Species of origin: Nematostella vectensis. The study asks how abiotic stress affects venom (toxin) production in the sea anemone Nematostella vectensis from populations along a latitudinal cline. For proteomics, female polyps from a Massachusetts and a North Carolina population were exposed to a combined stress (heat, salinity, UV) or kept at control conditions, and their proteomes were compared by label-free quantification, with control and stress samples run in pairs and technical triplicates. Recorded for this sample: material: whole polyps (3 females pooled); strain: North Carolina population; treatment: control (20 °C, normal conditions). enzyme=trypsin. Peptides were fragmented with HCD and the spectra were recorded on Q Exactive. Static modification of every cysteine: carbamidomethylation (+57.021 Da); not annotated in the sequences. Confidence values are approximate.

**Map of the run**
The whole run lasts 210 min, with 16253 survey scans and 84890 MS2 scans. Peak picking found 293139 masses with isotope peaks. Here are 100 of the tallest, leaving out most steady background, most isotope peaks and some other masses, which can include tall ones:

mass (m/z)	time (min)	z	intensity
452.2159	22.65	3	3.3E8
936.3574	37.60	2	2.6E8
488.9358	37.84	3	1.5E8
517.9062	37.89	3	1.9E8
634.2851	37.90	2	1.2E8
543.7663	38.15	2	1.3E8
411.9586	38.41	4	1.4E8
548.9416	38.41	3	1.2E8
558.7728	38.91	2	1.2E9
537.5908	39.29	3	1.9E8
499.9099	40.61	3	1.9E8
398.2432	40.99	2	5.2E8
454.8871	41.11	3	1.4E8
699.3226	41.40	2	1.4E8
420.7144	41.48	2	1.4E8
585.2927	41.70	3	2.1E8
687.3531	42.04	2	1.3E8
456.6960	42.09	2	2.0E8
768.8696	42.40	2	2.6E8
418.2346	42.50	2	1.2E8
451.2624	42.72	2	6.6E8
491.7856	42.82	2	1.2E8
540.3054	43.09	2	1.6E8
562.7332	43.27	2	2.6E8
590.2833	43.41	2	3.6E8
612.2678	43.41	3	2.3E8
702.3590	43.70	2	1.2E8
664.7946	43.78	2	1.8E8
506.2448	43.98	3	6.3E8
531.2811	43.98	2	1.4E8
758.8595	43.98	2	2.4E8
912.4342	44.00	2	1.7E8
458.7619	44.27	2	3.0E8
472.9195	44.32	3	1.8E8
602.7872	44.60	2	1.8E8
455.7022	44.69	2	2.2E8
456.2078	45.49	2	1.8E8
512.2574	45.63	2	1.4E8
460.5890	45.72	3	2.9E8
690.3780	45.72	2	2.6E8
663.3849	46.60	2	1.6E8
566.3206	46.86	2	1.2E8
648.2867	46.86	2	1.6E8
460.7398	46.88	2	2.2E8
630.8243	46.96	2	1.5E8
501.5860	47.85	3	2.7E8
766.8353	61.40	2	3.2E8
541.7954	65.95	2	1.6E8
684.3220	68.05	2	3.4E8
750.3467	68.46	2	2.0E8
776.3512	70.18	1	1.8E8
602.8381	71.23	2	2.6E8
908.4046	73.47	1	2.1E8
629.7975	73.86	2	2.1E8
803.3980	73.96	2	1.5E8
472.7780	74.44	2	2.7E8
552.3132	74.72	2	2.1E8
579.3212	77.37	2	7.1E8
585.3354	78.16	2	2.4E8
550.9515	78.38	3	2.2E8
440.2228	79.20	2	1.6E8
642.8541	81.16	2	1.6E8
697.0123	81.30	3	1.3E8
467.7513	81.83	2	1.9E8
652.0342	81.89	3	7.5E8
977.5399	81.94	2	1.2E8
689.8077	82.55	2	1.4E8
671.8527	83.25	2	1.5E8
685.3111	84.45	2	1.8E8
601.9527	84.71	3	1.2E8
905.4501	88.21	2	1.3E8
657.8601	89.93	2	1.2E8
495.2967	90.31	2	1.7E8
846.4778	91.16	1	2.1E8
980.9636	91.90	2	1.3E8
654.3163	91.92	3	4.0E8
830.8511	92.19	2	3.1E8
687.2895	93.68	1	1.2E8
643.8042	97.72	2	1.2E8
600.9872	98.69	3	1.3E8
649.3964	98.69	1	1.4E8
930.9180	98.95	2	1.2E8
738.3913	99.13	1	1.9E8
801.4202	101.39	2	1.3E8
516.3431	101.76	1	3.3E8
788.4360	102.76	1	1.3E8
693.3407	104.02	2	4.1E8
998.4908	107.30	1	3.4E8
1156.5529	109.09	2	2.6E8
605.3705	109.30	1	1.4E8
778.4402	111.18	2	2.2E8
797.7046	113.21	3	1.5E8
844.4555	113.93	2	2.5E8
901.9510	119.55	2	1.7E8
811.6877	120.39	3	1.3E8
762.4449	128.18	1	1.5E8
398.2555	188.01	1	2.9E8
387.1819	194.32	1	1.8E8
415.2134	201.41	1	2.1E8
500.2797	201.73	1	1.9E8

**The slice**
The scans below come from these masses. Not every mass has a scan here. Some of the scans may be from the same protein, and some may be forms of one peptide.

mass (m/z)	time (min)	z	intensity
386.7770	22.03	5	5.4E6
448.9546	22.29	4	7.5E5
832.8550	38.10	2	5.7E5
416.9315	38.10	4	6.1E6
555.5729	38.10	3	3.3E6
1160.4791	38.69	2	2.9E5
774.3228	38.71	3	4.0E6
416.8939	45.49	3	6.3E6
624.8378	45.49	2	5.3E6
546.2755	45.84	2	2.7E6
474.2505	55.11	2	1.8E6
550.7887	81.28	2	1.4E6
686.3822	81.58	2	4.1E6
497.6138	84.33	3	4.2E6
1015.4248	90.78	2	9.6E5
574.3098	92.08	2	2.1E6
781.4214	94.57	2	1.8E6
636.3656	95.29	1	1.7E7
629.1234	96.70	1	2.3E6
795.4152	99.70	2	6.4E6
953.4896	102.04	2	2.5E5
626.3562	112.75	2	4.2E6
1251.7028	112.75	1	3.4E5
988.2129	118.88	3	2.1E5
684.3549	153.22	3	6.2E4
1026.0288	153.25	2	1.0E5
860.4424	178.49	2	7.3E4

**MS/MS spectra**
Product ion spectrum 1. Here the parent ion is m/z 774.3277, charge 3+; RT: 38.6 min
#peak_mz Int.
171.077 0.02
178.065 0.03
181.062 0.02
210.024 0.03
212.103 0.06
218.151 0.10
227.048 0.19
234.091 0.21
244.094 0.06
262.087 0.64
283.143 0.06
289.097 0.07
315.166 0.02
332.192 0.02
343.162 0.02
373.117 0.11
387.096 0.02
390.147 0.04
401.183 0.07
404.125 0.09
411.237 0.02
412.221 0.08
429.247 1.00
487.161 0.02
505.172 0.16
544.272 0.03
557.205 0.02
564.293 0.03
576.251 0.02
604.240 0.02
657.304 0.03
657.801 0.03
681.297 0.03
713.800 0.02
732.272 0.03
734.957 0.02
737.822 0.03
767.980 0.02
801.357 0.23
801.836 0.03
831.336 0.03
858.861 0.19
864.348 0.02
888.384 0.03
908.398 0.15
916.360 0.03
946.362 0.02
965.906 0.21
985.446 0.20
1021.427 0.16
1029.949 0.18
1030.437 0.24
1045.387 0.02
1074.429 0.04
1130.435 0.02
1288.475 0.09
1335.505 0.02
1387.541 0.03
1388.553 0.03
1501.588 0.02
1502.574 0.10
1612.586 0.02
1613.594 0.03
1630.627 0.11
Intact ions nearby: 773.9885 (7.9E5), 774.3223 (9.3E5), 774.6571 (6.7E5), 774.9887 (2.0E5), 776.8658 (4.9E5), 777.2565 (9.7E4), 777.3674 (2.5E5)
Fragment assignments: 218.151: y2, 332.192: y3, 429.247: y4, 544.272: y5, 801.357: y7, 401.183: y7²⁺, 888.384: y8, 985.446: y9, 657.304: y12²⁺, 801.836: y14²⁺, 858.861: y15²⁺, 908.398: y16²⁺, 965.906: y17²⁺, 1029.949: y18²⁺, 262.087: b2, 390.147: b3, 505.172: b4, 604.240: b5, 1335.505: b11, 946.362: b16²⁺, 315.166: y3-NH3, 411.237: y4-H2O, 412.221: y4-NH3, 1021.427: y18-NH3²⁺, 373.117: b3-NH3, 487.161: b4-H2O, 1501.588: b13-H2O, 1502.574: b13-NH3, 234.091: a2, 767.980: precursor-H2O³⁺, 212.103: internal-PN, 244.094: internal-QD, 283.143: internal-PNA, 289.097: internal-CQ, 343.162: internal-QDV, 404.125: internal-CQD, 557.205: internal-PSPCD, 657.801: y12²⁺+i
Possible sequences:
1) TCQDVNECGRDPSPCDPNAK selected as M+1	0.99

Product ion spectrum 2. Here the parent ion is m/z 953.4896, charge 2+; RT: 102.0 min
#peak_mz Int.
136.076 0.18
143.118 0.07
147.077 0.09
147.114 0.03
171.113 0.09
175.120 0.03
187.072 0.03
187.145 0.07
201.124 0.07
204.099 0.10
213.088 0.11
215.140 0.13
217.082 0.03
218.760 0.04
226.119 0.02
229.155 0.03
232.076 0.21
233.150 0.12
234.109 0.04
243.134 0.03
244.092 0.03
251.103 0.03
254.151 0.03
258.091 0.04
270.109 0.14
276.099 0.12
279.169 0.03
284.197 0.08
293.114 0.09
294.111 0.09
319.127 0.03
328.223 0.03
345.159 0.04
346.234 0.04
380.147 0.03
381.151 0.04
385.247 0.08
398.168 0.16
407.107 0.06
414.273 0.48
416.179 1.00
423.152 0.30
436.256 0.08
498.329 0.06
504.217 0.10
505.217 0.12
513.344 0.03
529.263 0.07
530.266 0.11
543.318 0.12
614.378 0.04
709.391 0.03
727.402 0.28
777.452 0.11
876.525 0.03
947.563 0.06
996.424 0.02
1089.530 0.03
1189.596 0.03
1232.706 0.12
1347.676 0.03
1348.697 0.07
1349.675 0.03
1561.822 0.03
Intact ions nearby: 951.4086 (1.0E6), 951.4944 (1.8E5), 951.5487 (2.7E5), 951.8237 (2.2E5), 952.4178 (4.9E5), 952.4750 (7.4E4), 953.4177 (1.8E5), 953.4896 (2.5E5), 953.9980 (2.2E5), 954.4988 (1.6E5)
Fragment assignments: 147.114: y1, 414.273: y4, 513.344: y5, 777.452: y7, 876.525: y8, 947.563: y9, 1232.706: y12, 1561.822: y15, 232.076: b2, 345.159: b3, 254.151: internal-VPG, 284.197: internal-LAV, 136.076: imm(Y)
Possible sequences:
1) ACLSNQGDLAVYTVPGLK	0.90

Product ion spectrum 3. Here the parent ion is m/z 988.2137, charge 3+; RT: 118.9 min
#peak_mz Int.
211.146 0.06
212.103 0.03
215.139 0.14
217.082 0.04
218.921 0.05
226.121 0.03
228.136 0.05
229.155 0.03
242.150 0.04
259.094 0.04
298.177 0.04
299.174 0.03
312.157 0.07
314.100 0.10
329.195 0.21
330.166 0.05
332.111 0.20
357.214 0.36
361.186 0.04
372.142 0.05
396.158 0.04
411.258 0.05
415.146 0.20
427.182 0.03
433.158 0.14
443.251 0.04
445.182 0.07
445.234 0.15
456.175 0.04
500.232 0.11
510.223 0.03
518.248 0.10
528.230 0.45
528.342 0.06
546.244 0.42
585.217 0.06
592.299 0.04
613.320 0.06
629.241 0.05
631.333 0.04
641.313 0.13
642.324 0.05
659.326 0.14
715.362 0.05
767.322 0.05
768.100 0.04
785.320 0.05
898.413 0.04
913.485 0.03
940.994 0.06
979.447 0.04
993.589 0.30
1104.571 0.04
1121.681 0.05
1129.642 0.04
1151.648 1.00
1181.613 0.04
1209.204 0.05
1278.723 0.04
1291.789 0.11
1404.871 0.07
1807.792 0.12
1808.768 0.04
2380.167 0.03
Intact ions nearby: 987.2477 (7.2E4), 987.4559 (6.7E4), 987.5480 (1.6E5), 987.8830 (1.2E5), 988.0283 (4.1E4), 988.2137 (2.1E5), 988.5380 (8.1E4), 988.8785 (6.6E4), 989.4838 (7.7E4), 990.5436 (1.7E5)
Fragment assignments: 329.195: y3, 993.589: y11, 1121.681: y12, 1291.789: y14, 1404.871: y15, 1151.648: y23²⁺, 215.139: b2, 330.166: b3, 546.244: b5, 659.326: b6, 312.157: b3-H2O, 427.182: b4-H2O, 528.230: b5-H2O, 641.313: b6-H2O, 518.248: a5, 631.333: a6, 211.146: internal-IP, 217.082: internal-TD, 228.136: internal-VGA, 299.174: internal-VGAA, 314.100: internal-TDD-H2O, 332.111: internal-TDD, 433.158: internal-TDDT, 443.251: internal-ESII, 456.175: internal-PEDN, 585.217: internal-PEDNE
Possible sequences:
1) ITDDTIPEDNESIILGLKPGVGAALVPGR selected as M+2	0.90

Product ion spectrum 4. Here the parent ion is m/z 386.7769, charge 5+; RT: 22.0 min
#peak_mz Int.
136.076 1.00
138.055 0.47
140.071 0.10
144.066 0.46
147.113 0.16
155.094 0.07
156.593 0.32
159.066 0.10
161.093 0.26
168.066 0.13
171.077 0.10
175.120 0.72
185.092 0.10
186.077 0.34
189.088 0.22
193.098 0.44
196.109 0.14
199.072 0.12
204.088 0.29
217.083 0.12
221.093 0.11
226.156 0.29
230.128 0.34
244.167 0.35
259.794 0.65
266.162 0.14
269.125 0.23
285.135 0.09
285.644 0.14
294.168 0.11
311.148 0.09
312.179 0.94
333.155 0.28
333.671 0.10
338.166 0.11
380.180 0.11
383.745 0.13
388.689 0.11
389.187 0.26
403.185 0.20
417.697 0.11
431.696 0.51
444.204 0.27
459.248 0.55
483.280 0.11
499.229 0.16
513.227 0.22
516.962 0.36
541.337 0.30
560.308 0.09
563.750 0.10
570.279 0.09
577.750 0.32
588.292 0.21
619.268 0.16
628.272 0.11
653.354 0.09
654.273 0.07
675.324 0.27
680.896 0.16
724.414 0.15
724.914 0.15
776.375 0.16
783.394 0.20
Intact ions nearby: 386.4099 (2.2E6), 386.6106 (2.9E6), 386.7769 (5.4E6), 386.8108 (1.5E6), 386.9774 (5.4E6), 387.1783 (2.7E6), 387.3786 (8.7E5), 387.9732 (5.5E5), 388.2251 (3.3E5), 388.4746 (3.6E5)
Fragment assignments: 175.120: y1, 312.179: y2, 156.593: y2²⁺, 459.248: y3, 230.128: y3²⁺, 588.292: y4, 675.324: y5, 338.166: y5²⁺, 776.375: y6, 388.689: y6²⁺, 266.162: b2, 403.185: b7²⁺, 269.125: b7³⁺, 431.696: b8²⁺, 513.227: b9²⁺, 577.750: b10²⁺, 628.272: b11²⁺, 294.168: y2-H2O, 570.279: y4-H2O, 285.644: y4-H2O²⁺, 380.180: y6-NH3²⁺, 444.204: y7-H2O²⁺, 619.268: b11-H2O²⁺, 161.093: internal-TS-CO, 171.077: internal-TS-H2O, 189.088: internal-TS, 193.098: internal-GY-CO, 199.072: internal-SE-H2O, 217.083: internal-SE, 221.093: internal-GY, 285.135: internal-FH, 136.076: imm(Y)
Possible sequences:
1) HKSEGEHGYETSEFHR	0.99

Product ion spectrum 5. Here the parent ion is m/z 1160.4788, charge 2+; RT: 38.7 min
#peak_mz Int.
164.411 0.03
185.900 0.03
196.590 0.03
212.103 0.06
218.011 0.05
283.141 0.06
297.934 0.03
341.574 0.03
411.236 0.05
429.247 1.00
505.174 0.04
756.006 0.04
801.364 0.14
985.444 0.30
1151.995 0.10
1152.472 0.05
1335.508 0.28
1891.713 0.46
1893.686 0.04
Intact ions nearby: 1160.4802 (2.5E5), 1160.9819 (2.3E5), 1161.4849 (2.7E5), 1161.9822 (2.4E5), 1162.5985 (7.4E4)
Fragment assignments: 429.247: y4, 801.364: y7, 985.444: y9, 505.174: b4, 1335.508: b11, 1891.713: b16, 411.236: y4-H2O, 212.103: internal-PN, 283.141: internal-PNA
Possible sequences:
1) TCQDVNECGRDPSPCDPNAK	0.60

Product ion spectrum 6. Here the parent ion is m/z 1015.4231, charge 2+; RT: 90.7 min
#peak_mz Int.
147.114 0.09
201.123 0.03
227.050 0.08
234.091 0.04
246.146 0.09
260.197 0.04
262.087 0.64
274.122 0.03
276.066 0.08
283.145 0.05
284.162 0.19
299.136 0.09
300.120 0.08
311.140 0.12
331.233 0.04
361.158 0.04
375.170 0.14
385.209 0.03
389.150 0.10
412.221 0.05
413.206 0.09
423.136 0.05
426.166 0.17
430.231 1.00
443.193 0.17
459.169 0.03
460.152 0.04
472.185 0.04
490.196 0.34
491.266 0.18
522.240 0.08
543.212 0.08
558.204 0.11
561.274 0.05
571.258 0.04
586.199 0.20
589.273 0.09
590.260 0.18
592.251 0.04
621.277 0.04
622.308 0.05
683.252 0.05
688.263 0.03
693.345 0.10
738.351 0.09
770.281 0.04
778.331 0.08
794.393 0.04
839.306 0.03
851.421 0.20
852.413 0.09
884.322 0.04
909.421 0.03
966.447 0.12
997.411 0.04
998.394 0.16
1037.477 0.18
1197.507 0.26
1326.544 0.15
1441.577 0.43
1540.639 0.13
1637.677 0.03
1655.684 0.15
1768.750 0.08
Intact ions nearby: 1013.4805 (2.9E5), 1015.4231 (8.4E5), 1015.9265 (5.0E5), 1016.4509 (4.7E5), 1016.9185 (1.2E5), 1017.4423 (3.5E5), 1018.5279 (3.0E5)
Fragment assignments: 147.114: y1, 260.197: y2, 331.233: y3, 491.266: y4, 622.308: y5, 693.345: y6, 794.393: y7, 851.421: y8, 966.447: y9, 1037.477: y10, 1197.507: y11, 1326.544: y12, 1441.577: y13, 1540.639: y14, 1655.684: y15, 1768.750: y16, 262.087: b2, 375.170: b3, 490.196: b4, 589.273: b5, 590.260: y11-H2O²⁺, 1637.677: y15-H2O, 472.185: b4-H2O, 571.258: b5-H2O, 234.091: a2, 561.274: a5, 274.122: internal-CL, 361.158: internal-GTAM, 389.150: internal-CLD
Possible sequences:
1) TCLDVDECADGTAMCALK	0.99

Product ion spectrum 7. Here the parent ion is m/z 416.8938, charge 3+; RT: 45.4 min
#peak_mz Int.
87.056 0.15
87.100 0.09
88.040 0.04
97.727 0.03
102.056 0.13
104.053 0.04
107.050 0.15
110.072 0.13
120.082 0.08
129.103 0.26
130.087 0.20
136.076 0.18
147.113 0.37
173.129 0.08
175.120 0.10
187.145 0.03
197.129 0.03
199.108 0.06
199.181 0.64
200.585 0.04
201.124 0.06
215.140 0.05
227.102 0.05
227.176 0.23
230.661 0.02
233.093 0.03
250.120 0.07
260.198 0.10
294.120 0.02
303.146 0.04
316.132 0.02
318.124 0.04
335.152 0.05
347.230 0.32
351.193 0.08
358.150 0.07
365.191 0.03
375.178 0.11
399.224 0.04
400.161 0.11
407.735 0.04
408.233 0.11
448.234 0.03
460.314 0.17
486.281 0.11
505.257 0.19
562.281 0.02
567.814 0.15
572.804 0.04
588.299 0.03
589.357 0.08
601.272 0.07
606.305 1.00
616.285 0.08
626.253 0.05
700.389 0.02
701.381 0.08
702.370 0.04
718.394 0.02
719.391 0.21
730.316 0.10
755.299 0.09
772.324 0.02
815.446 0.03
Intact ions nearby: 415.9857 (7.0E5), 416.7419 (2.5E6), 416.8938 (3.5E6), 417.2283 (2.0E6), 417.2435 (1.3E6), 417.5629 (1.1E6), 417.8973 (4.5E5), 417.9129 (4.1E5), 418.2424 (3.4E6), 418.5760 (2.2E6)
Fragment assignments: 147.113: y1, 260.198: y2, 347.230: y3, 460.314: y4, 230.661: y4²⁺, 589.357: y5, 718.394: y6, 815.446: y7, 408.233: y7²⁺, 486.281: y8²⁺, 567.814: y9²⁺, 129.103: y1-H2O, 130.087: y1-NH3, 700.389: y6-H2O, 351.193: y6-NH3²⁺, 399.224: y7-H2O²⁺, 772.324: b6-NH3, 87.056: a1, 250.120: a2, 102.056: imm(E), 136.076: imm(Y)
Possible sequences:
1) NYRPEEISLK	0.99

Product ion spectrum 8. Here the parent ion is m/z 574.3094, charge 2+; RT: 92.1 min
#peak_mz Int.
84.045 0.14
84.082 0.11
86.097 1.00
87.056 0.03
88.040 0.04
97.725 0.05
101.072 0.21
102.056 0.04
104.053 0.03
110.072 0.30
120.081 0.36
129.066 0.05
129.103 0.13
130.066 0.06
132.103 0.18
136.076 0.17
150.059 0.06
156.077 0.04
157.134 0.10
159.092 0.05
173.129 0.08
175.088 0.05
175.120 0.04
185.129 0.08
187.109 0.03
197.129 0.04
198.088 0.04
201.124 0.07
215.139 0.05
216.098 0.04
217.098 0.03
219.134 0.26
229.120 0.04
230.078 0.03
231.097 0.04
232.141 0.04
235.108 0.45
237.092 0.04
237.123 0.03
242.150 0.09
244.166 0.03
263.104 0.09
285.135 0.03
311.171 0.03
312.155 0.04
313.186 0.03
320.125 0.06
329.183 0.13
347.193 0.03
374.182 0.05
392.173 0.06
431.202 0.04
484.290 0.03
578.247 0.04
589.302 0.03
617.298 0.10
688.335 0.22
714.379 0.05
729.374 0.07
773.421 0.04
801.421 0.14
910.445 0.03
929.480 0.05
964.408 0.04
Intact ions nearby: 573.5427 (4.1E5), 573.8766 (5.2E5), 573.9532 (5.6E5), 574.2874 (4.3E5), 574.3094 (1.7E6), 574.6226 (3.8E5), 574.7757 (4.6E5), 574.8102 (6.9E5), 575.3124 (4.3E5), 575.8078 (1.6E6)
Fragment assignments: 132.103: y1, 219.134: y2, 347.193: y3, 617.298: b5, 688.335: b6, 801.421: b7, 929.480: b8, 201.124: y2-H2O, 329.183: y3-H2O, 589.302: a5, 773.421: a7, 313.186: internal-AIQ, 84.045: imm(E-H2O), 84.082: imm(K-NH3), 86.097: imm(L/I), 88.040: imm(D), 101.072: imm(Q), 102.056: imm(E), 104.053: imm(M)
Possible sequences:
1) KEDMIAIQSL	0.99

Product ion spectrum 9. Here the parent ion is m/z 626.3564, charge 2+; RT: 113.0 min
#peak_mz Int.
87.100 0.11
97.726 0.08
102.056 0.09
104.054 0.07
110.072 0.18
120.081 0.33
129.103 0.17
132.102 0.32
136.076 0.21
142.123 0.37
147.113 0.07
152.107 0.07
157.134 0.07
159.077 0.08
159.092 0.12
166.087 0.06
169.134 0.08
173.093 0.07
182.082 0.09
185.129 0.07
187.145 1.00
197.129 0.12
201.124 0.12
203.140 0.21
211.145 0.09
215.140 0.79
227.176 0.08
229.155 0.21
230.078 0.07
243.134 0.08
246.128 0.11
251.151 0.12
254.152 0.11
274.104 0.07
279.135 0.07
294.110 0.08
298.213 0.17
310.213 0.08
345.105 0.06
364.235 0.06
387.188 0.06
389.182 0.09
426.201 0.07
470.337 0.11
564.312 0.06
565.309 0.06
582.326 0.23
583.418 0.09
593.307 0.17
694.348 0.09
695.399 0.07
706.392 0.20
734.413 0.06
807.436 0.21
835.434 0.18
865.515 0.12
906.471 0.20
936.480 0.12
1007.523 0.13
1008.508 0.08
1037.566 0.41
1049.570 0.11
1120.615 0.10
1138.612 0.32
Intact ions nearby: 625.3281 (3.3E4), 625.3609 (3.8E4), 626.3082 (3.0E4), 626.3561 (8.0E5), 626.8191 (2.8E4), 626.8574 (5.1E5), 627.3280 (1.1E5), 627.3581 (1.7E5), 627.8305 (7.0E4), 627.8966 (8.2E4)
Fragment assignments: 132.102: y1, 203.140: y2, 582.326: y5, 865.515: y8, 1037.566: y10, 1138.612: y11, 215.140: b2, 387.188: b4, 807.436: b8, 1049.570: b10, 185.129: y2-H2O, 564.312: y5-H2O, 197.129: b2-H2O, 254.152: b3-H2O, 426.201: b5-H2O, 187.145: a2, 159.077: internal-TG, 227.176: internal-LL, 230.078: internal-GDG, 243.134: internal-IE, 251.151: internal-LH, 274.104: internal-TGD, 364.235: internal-LLH, 102.056: imm(E), 110.072: imm(H)
Possible sequences:
1) ITGDGLLHIEAL	0.98

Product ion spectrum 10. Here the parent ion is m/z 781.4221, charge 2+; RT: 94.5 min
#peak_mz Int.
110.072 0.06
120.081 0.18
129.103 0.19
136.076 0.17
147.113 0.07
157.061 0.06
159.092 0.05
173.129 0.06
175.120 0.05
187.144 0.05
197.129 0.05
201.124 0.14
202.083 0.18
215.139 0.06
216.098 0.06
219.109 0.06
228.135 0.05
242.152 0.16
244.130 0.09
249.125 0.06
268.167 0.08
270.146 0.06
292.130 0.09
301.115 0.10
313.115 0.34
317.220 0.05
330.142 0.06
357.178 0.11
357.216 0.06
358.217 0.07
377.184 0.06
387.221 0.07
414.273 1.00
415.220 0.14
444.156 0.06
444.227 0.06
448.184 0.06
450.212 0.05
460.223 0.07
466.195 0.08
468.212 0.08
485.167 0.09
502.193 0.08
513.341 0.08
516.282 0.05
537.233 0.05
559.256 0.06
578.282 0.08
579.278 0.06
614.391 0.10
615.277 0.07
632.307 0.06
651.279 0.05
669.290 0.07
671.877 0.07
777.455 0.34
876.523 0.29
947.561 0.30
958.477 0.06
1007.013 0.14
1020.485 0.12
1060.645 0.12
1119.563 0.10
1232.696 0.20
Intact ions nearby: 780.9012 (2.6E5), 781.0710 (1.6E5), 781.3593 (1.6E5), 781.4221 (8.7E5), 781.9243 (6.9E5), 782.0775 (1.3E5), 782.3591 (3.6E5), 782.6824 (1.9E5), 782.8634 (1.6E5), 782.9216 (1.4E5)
Against scan 2, this peptide measures about 344.13 Da lighter. Shared peaks include scan 2's y1, y4, y5, y7, y8, y9 and y12.
Fragment assignments: 147.113: y1, 317.220: y3, 414.273: y4, 513.341: y5, 614.391: y6, 777.455: y7, 876.523: y8, 947.561: y9, 1060.645: y10, 1232.696: y12, 202.083: b2, 330.142: b3, 502.193: b5, 615.277: b6, 129.103: y1-H2O, 671.877: y13-H2O²⁺, 313.115: b3-NH3, 485.167: b5-NH3, 669.290: b7-NH3, 173.129: internal-TV-CO, 197.129: internal-VP, 201.124: internal-TV, 268.167: internal-PGL, 301.115: internal-QGD, 357.178: internal-GDLA, 136.076: imm(Y)
Possible sequences:
1) SNQGDLAVYTVPGLK	0.99

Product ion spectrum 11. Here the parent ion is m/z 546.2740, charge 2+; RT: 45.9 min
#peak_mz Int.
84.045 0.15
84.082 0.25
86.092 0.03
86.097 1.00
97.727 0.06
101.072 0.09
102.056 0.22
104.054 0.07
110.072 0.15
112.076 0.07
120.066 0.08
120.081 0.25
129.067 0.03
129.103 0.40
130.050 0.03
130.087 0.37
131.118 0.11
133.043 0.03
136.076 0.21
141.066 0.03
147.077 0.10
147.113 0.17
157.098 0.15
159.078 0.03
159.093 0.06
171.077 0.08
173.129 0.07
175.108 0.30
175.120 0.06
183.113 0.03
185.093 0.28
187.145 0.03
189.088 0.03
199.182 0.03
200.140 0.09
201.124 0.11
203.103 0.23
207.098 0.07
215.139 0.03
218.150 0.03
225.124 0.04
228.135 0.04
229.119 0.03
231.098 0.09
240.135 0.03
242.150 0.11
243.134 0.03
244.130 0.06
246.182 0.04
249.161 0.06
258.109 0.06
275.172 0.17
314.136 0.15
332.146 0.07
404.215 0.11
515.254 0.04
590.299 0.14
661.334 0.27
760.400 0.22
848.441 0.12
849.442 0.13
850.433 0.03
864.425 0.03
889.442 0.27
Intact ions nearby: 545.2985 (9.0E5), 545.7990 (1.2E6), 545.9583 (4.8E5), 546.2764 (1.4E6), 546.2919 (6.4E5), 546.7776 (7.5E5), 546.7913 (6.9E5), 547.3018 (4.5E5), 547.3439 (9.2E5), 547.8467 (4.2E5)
Fragment assignments: 147.113: y1, 218.150: y2, 275.172: y3, 404.215: y4, 590.299: y5, 661.334: y6, 760.400: y7, 889.442: y8, 203.103: b2, 332.146: b3, 129.103: y1-H2O, 130.087: y1-NH3, 200.140: y2-H2O, 201.124: y2-NH3, 185.093: b2-H2O, 314.136: b3-H2O, 175.108: a2, 258.109: internal-EGA, 84.045: imm(E-H2O), 84.082: imm(K-NH3), 102.056: imm(E), 159.093: imm(W)
Possible sequences:
1) TTEVAWEGAK	0.99

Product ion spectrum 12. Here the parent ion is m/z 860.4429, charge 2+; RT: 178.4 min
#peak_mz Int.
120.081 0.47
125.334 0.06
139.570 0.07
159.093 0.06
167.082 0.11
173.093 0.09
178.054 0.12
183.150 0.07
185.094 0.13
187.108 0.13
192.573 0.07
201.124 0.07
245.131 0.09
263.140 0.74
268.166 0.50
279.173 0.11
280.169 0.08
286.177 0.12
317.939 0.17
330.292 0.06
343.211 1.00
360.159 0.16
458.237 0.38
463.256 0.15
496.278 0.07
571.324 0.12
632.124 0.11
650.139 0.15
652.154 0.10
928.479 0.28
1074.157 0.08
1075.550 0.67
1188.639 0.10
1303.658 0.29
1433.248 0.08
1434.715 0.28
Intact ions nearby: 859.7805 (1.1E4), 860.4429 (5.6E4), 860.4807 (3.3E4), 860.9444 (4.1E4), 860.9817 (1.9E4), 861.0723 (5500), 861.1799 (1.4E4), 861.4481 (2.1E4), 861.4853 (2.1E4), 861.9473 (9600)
Fragment assignments: 343.211: y3, 458.237: y4, 571.324: y5, 928.479: y8, 1075.550: y9, 1188.639: y10, 1303.658: y11, 1434.715: y12, 173.093: b2, 286.177: b3, 268.166: b3-H2O, 245.131: internal-LM, 360.159: internal-LMD, 120.081: imm(F)
Possible sequences:
1) ATLMDIFDELLDPAR	0.99

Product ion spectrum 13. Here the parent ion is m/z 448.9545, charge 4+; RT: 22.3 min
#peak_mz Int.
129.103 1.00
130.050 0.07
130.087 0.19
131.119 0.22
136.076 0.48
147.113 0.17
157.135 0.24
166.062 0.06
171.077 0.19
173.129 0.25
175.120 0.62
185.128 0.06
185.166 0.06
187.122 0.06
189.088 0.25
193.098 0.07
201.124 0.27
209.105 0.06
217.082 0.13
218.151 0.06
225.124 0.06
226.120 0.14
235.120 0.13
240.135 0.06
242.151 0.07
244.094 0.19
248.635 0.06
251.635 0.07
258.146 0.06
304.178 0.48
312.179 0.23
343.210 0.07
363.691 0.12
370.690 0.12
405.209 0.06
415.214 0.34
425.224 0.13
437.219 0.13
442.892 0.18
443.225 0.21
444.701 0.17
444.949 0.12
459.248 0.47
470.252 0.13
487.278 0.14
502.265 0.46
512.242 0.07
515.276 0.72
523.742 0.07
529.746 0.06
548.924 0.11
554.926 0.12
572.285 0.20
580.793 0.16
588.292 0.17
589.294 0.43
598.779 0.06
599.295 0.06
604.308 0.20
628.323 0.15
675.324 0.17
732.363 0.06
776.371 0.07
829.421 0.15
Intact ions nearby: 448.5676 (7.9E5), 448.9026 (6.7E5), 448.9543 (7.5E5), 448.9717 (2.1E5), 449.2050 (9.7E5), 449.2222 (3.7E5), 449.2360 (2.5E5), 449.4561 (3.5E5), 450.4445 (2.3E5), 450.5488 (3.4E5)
Relative to scan 4, the neutral mass is about 137.06 Da lighter. The peaks in common include that scan's y1, y2, y3, y4, y5 and y6. Shifted by that mass, divided by the ion's charge: scan 4's b9²⁺ to 444.701 (b8²⁺ here).
Fragment assignments: 175.120: y1, 312.179: y2, 459.248: y3, 588.292: y4, 675.324: y5, 776.371: y6, 444.701: b8²⁺, 136.076: imm(Y)
Possible sequences:
1) KSEGEHGYETSEFHR	0.98

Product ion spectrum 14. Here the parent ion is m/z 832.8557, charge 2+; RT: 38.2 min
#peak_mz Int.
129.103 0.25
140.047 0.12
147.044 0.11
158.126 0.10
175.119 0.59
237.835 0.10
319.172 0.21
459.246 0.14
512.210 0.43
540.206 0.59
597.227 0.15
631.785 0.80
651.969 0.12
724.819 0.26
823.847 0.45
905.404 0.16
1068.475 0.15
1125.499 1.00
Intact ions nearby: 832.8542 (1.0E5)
Fragment assignments: 175.119: y1, 459.246: y3, 905.404: y7, 1068.475: y8, 1125.499: y9, 631.785: y10²⁺, 724.819: y12²⁺, 540.206: b5, 597.227: b6, 512.210: a5, 823.847: precursor-H2O²⁺
Possible sequences:
1) SEGEHGYETSEFHR	0.99

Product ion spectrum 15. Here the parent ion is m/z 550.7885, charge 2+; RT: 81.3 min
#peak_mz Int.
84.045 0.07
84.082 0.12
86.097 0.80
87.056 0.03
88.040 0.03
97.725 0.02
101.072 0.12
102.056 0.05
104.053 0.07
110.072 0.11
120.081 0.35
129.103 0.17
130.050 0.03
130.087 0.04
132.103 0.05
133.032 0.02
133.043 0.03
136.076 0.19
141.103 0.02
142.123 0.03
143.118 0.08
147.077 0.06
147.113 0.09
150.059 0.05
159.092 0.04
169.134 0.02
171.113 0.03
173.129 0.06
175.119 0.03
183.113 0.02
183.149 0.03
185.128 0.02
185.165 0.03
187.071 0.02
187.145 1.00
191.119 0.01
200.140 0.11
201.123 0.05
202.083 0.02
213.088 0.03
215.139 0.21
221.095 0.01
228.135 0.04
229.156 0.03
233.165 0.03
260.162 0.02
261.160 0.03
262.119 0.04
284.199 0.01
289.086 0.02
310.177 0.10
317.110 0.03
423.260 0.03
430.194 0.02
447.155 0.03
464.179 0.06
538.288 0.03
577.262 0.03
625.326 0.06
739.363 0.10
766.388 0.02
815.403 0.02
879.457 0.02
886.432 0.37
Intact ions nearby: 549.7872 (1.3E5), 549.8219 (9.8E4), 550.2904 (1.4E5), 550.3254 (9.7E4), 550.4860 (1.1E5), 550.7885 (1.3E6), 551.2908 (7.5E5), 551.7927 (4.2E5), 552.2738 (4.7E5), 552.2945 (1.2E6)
Fragment assignments: 147.113: y1, 310.177: y2, 423.260: y3, 538.288: y4, 625.326: y5, 739.363: y6, 886.432: y7, 215.139: b2, 129.103: y1-H2O, 130.087: y1-NH3, 187.145: a2, 202.083: internal-NS, 233.165: internal-LF-CO, 261.160: internal-LF, 262.119: internal-FN, 317.110: internal-NSD, 430.194: internal-NSDI, 464.179: internal-FNSD, 84.082: imm(K-NH3), 86.097: imm(L/I), 87.056: imm(N), 88.040: imm(D), 120.081: imm(F), 136.076: imm(Y)
Possible sequences:
1) TLFNSDIYK	0.99

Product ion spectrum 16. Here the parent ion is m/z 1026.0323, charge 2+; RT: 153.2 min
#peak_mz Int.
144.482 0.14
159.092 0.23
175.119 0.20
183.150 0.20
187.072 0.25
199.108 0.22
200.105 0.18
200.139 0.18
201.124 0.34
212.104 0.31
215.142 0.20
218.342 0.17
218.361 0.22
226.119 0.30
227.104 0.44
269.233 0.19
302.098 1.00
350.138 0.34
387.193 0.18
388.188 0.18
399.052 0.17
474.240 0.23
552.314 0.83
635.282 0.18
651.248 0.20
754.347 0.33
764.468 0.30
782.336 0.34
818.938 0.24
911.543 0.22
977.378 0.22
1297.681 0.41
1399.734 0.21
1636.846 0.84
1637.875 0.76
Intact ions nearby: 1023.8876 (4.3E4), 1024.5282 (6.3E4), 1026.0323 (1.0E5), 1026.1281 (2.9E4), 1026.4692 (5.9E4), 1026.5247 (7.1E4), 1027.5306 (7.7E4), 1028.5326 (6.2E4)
Fragment assignments: 175.119: y1, 552.314: y4, 764.468: y6, 911.543: y7, 1297.681: y10, 1636.846: y13, 818.938: y13²⁺, 187.072: b2, 302.098: b3, 199.108: internal-PE-CO, 201.124: internal-VT, 227.104: internal-PE
Possible sequences:
1) ADDLPELEEQFLVTLYR	0.98

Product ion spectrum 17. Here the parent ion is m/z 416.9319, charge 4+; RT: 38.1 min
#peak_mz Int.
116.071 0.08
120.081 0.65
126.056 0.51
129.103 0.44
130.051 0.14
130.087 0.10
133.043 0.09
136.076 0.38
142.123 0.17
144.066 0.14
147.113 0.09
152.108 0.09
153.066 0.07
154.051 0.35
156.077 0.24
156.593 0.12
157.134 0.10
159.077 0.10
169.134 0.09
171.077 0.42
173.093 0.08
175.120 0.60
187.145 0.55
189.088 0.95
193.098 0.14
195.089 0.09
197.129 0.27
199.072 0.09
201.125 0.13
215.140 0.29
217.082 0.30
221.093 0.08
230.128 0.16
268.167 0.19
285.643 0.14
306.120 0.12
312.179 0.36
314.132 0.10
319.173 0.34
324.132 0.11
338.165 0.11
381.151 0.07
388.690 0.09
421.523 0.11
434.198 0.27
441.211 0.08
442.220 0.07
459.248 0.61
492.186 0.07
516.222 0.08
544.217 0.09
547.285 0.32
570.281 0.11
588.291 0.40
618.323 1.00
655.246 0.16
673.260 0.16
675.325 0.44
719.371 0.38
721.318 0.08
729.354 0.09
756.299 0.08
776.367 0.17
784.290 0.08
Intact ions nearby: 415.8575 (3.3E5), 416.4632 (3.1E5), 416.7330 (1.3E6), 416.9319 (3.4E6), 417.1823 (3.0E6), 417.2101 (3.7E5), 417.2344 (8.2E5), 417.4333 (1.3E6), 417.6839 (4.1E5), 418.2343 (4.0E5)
Relative to scan 13, this peptide measures about 128.09 Da lighter. Recurring here: scan 13's y1, y2, y3, y4, y5 and y6.
Fragment assignments: 175.120: y1, 312.179: y2, 156.593: y2²⁺, 459.248: y3, 230.128: y3²⁺, 588.291: y4, 675.325: y5, 338.165: y5²⁺, 776.367: y6, 388.690: y6²⁺, 421.523: y10³⁺, 217.082: b2, 442.220: y3-NH3, 570.281: y4-H2O, 285.643: y4-H2O²⁺, 199.072: b2-H2O, 189.088: a2, 193.098: internal-GY-CO, 195.089: internal-HG, 221.093: internal-GY, 306.120: internal-GEH-H2O, 324.132: internal-GEH, 381.151: internal-GEHG, 120.081: imm(F), 136.076: imm(Y)
Possible sequences:
1) SEGEHGYETSEFHR	0.99

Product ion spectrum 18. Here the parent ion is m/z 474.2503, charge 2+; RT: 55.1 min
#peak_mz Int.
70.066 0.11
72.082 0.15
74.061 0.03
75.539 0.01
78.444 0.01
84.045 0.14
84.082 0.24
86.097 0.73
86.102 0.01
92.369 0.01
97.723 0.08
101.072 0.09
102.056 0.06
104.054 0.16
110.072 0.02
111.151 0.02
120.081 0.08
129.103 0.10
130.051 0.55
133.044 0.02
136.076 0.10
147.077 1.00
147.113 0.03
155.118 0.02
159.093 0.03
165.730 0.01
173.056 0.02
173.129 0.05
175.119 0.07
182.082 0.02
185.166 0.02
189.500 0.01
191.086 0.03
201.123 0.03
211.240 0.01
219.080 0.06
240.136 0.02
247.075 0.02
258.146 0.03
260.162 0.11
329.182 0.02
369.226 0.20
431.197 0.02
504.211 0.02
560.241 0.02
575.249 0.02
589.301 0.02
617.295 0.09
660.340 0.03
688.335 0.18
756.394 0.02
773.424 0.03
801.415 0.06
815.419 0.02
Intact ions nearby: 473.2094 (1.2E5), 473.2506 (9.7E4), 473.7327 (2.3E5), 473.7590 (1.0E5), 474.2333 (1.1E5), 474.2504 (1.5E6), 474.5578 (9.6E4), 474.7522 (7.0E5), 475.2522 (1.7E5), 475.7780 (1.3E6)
Compared with scan 8, this peptide measures about 200.12 Da lighter. Recurring here: scan 8's b5, b6 and b7. Shifted by that mass: that scan's y3 to 147.077 (y1 here).
Fragment assignments: 147.077: y1, 260.162: y2, 258.146: b2, 504.211: b4, 617.295: b5, 688.335: b6, 801.415: b7, 130.051: y1-NH3, 240.136: b2-H2O, 589.301: a5, 660.340: a6, 773.424: a7, 219.080: internal-DM-CO, 247.075: internal-DM, 431.197: internal-DMIA, 84.045: imm(E-H2O), 84.082: imm(K-NH3), 86.097: imm(L/I), 101.072: imm(Q), 102.056: imm(E), 104.054: imm(M)
Possible sequences:
1) KEDMIAIQ	0.95

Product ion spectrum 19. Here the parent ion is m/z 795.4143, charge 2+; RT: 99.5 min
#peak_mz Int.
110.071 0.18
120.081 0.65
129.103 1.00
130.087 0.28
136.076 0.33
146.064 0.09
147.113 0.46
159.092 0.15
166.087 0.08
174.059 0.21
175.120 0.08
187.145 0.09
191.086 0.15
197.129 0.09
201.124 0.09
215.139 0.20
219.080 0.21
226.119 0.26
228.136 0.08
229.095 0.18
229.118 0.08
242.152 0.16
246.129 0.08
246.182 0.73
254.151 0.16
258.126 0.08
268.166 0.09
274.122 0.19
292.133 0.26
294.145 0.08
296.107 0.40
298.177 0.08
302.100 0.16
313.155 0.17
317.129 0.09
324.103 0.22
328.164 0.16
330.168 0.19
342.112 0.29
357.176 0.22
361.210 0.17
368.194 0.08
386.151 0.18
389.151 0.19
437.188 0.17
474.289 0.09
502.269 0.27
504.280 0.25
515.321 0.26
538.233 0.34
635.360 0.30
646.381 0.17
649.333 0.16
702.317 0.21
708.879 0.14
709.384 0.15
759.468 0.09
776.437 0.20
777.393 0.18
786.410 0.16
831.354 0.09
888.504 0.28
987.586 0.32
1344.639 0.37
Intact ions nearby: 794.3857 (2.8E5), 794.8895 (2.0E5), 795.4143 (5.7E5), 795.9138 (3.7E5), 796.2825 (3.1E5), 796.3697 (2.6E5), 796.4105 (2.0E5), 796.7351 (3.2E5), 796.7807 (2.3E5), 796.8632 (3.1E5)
Fragment assignments: 147.113: y1, 246.182: y2, 361.210: y3, 474.289: y4, 646.381: y6, 759.468: y7, 888.504: y8, 987.586: y9, 708.879: y13²⁺, 174.059: b1, 702.317: b6, 831.354: b7, 1344.639: b12, 129.103: y1-H2O, 130.087: y1-NH3, 635.360: y12-H2O²⁺, 342.112: b3-H2O, 146.064: a1, 786.410: precursor-H2O²⁺, 302.100: internal-EGD, 330.168: internal-TLD, 709.384: y13²⁺+i
Possible sequences:
1) [+42.0106]-MEGDKVEIATLDVK	0.99

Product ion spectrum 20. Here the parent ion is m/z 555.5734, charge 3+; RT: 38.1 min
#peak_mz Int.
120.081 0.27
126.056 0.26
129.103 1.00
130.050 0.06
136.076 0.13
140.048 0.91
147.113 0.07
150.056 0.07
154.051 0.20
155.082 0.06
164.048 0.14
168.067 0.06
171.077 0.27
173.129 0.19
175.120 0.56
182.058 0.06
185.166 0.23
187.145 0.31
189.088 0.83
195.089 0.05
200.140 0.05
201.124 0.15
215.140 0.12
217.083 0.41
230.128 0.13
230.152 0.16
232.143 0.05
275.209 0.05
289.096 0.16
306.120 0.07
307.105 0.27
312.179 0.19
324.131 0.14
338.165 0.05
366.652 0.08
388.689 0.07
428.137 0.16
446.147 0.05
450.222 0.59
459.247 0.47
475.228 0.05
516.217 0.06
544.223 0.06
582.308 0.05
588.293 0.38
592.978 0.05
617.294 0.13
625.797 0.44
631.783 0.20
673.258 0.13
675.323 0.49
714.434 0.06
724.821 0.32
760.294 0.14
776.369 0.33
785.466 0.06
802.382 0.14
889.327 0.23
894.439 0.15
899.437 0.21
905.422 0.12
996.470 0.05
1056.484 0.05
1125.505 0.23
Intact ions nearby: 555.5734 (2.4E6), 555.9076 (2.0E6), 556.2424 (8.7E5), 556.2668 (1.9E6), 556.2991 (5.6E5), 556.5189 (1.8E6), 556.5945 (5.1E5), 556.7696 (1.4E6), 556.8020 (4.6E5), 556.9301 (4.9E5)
Same neutral mass as scan 17, at another charge and at about the same time. Shared peaks include scan 17's y2, y3, y3²⁺, y4, y5, y5²⁺, y6 and y6²⁺.
Fragment assignments: 175.120: y1, 312.179: y2, 459.247: y3, 230.128: y3²⁺, 588.293: y4, 675.323: y5, 338.165: y5²⁺, 776.369: y6, 388.689: y6²⁺, 905.422: y7, 1125.505: y9, 631.783: y10²⁺, 724.821: y12²⁺, 217.083: b2, 760.294: b7, 889.327: b8, 189.088: a2, 195.089: internal-HG, 306.120: internal-GEH-H2O, 324.131: internal-GEH, 120.081: imm(F), 136.076: imm(Y)
Possible sequences:
1) SEGEHGYETSEFHR	0.99

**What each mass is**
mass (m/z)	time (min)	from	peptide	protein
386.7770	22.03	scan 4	HKSEGEHGYETSEFHR	SHSP domain-containing protein (A7SRS3)
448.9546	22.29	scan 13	KSEGEHGYETSEFHR	SHSP domain-containing protein (A7SRS3)
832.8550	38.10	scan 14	SEGEHGYETSEFHR	SHSP domain-containing protein (A7SRS3)
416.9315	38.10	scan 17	SEGEHGYETSEFHR	SHSP domain-containing protein (A7SRS3)
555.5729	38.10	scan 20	SEGEHGYETSEFHR	SHSP domain-containing protein (A7SRS3)
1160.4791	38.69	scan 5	TCQDVNECGRDPSPCDPNAK (uncertain)	EGF-like domain-containing protein (A7RGE3), if the peptide is right
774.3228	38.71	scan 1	TCQDVNECGRDPSPCDPNAK selected as M+1	EGF-like domain-containing protein (A7RGE3)
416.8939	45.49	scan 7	NYRPEEISLK	SHSP domain-containing protein (A7SRS3)
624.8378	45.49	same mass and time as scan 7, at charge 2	NYRPEEISLK	SHSP domain-containing protein (A7SRS3)
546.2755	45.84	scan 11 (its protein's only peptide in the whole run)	TTEVAWEGAK	MARVEL domain-containing protein (A7RIV0) (rests on one peptide)
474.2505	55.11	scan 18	KEDMIAIQ	Lethal giant larvae homologue 2 domain-containing protein (A7RKR7)
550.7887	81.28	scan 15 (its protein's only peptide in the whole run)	TLFNSDIYK	Protein HTATIP2 (A7SF50) (rests on one peptide)
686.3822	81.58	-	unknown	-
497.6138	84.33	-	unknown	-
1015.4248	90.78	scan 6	TCLDVDECADGTAMCALK	EGF-like domain-containing protein (A7RGE3)
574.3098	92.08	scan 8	KEDMIAIQSL	Lethal giant larvae homologue 2 domain-containing protein (A7RKR7)
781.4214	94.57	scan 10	SNQGDLAVYTVPGLK	Lethal giant larvae homologue 2 domain-containing protein (A7RKR7)
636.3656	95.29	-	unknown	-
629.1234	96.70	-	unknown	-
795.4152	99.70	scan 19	[+42.0106]-MEGDKVEIATLDVK	SHSP domain-containing protein (A7SRS3)
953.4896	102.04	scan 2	ACLSNQGDLAVYTVPGLK	Lethal giant larvae homologue 2 domain-containing protein (A7RKR7)
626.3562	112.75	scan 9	ITGDGLLHIEAL	SHSP domain-containing protein (A7SRS3)
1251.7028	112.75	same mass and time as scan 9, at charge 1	ITGDGLLHIEAL	SHSP domain-containing protein (A7SRS3)
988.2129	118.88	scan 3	ITDDTIPEDNESIILGLKPGVGAALVPGR selected as M+2	Uncharacterized protein (A7S1V5)
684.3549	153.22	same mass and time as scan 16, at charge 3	ADDLPELEEQFLVTLYR	Uncharacterized protein (A7S1V5)
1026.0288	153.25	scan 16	ADDLPELEEQFLVTLYR	Uncharacterized protein (A7S1V5)
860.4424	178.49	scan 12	ATLMDIFDELLDPAR	Uncharacterized protein (A7S1V5)

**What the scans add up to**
- Scans 1 and 6: 2 peptides of EGF-like domain-containing protein (NEMVEDRAFT_v1g67572, A7RGE3). These scans cover residues 22-39 and 63-82 of its 106 residues. Scan 5 may belong here too.
- Scans 2, 8, 10 and 18: 4 peptides of Lethal giant larvae homologue 2 domain-containing protein (NEMVEDRAFT_v1g85009, A7RKR7). These scans cover residues 857-874 and 884-893 of its 920 residues.
- Scans 3, 12 and 16: 3 peptides of Uncharacterized protein (NEMVEDRAFT_v1g242264, A7S1V5). These scans cover residues 2228-2256, 3925-3941 and 4813-4827 of its 5418 residues.
- Scans 4, 7, 9, 13, 14, 17, 19 and 20: 6 peptides of SHSP domain-containing protein (NEMVEDRAFT_v1g129111, A7SRS3). These scans cover residues 1-24, 36-51 and 68-79 of its 84 residues.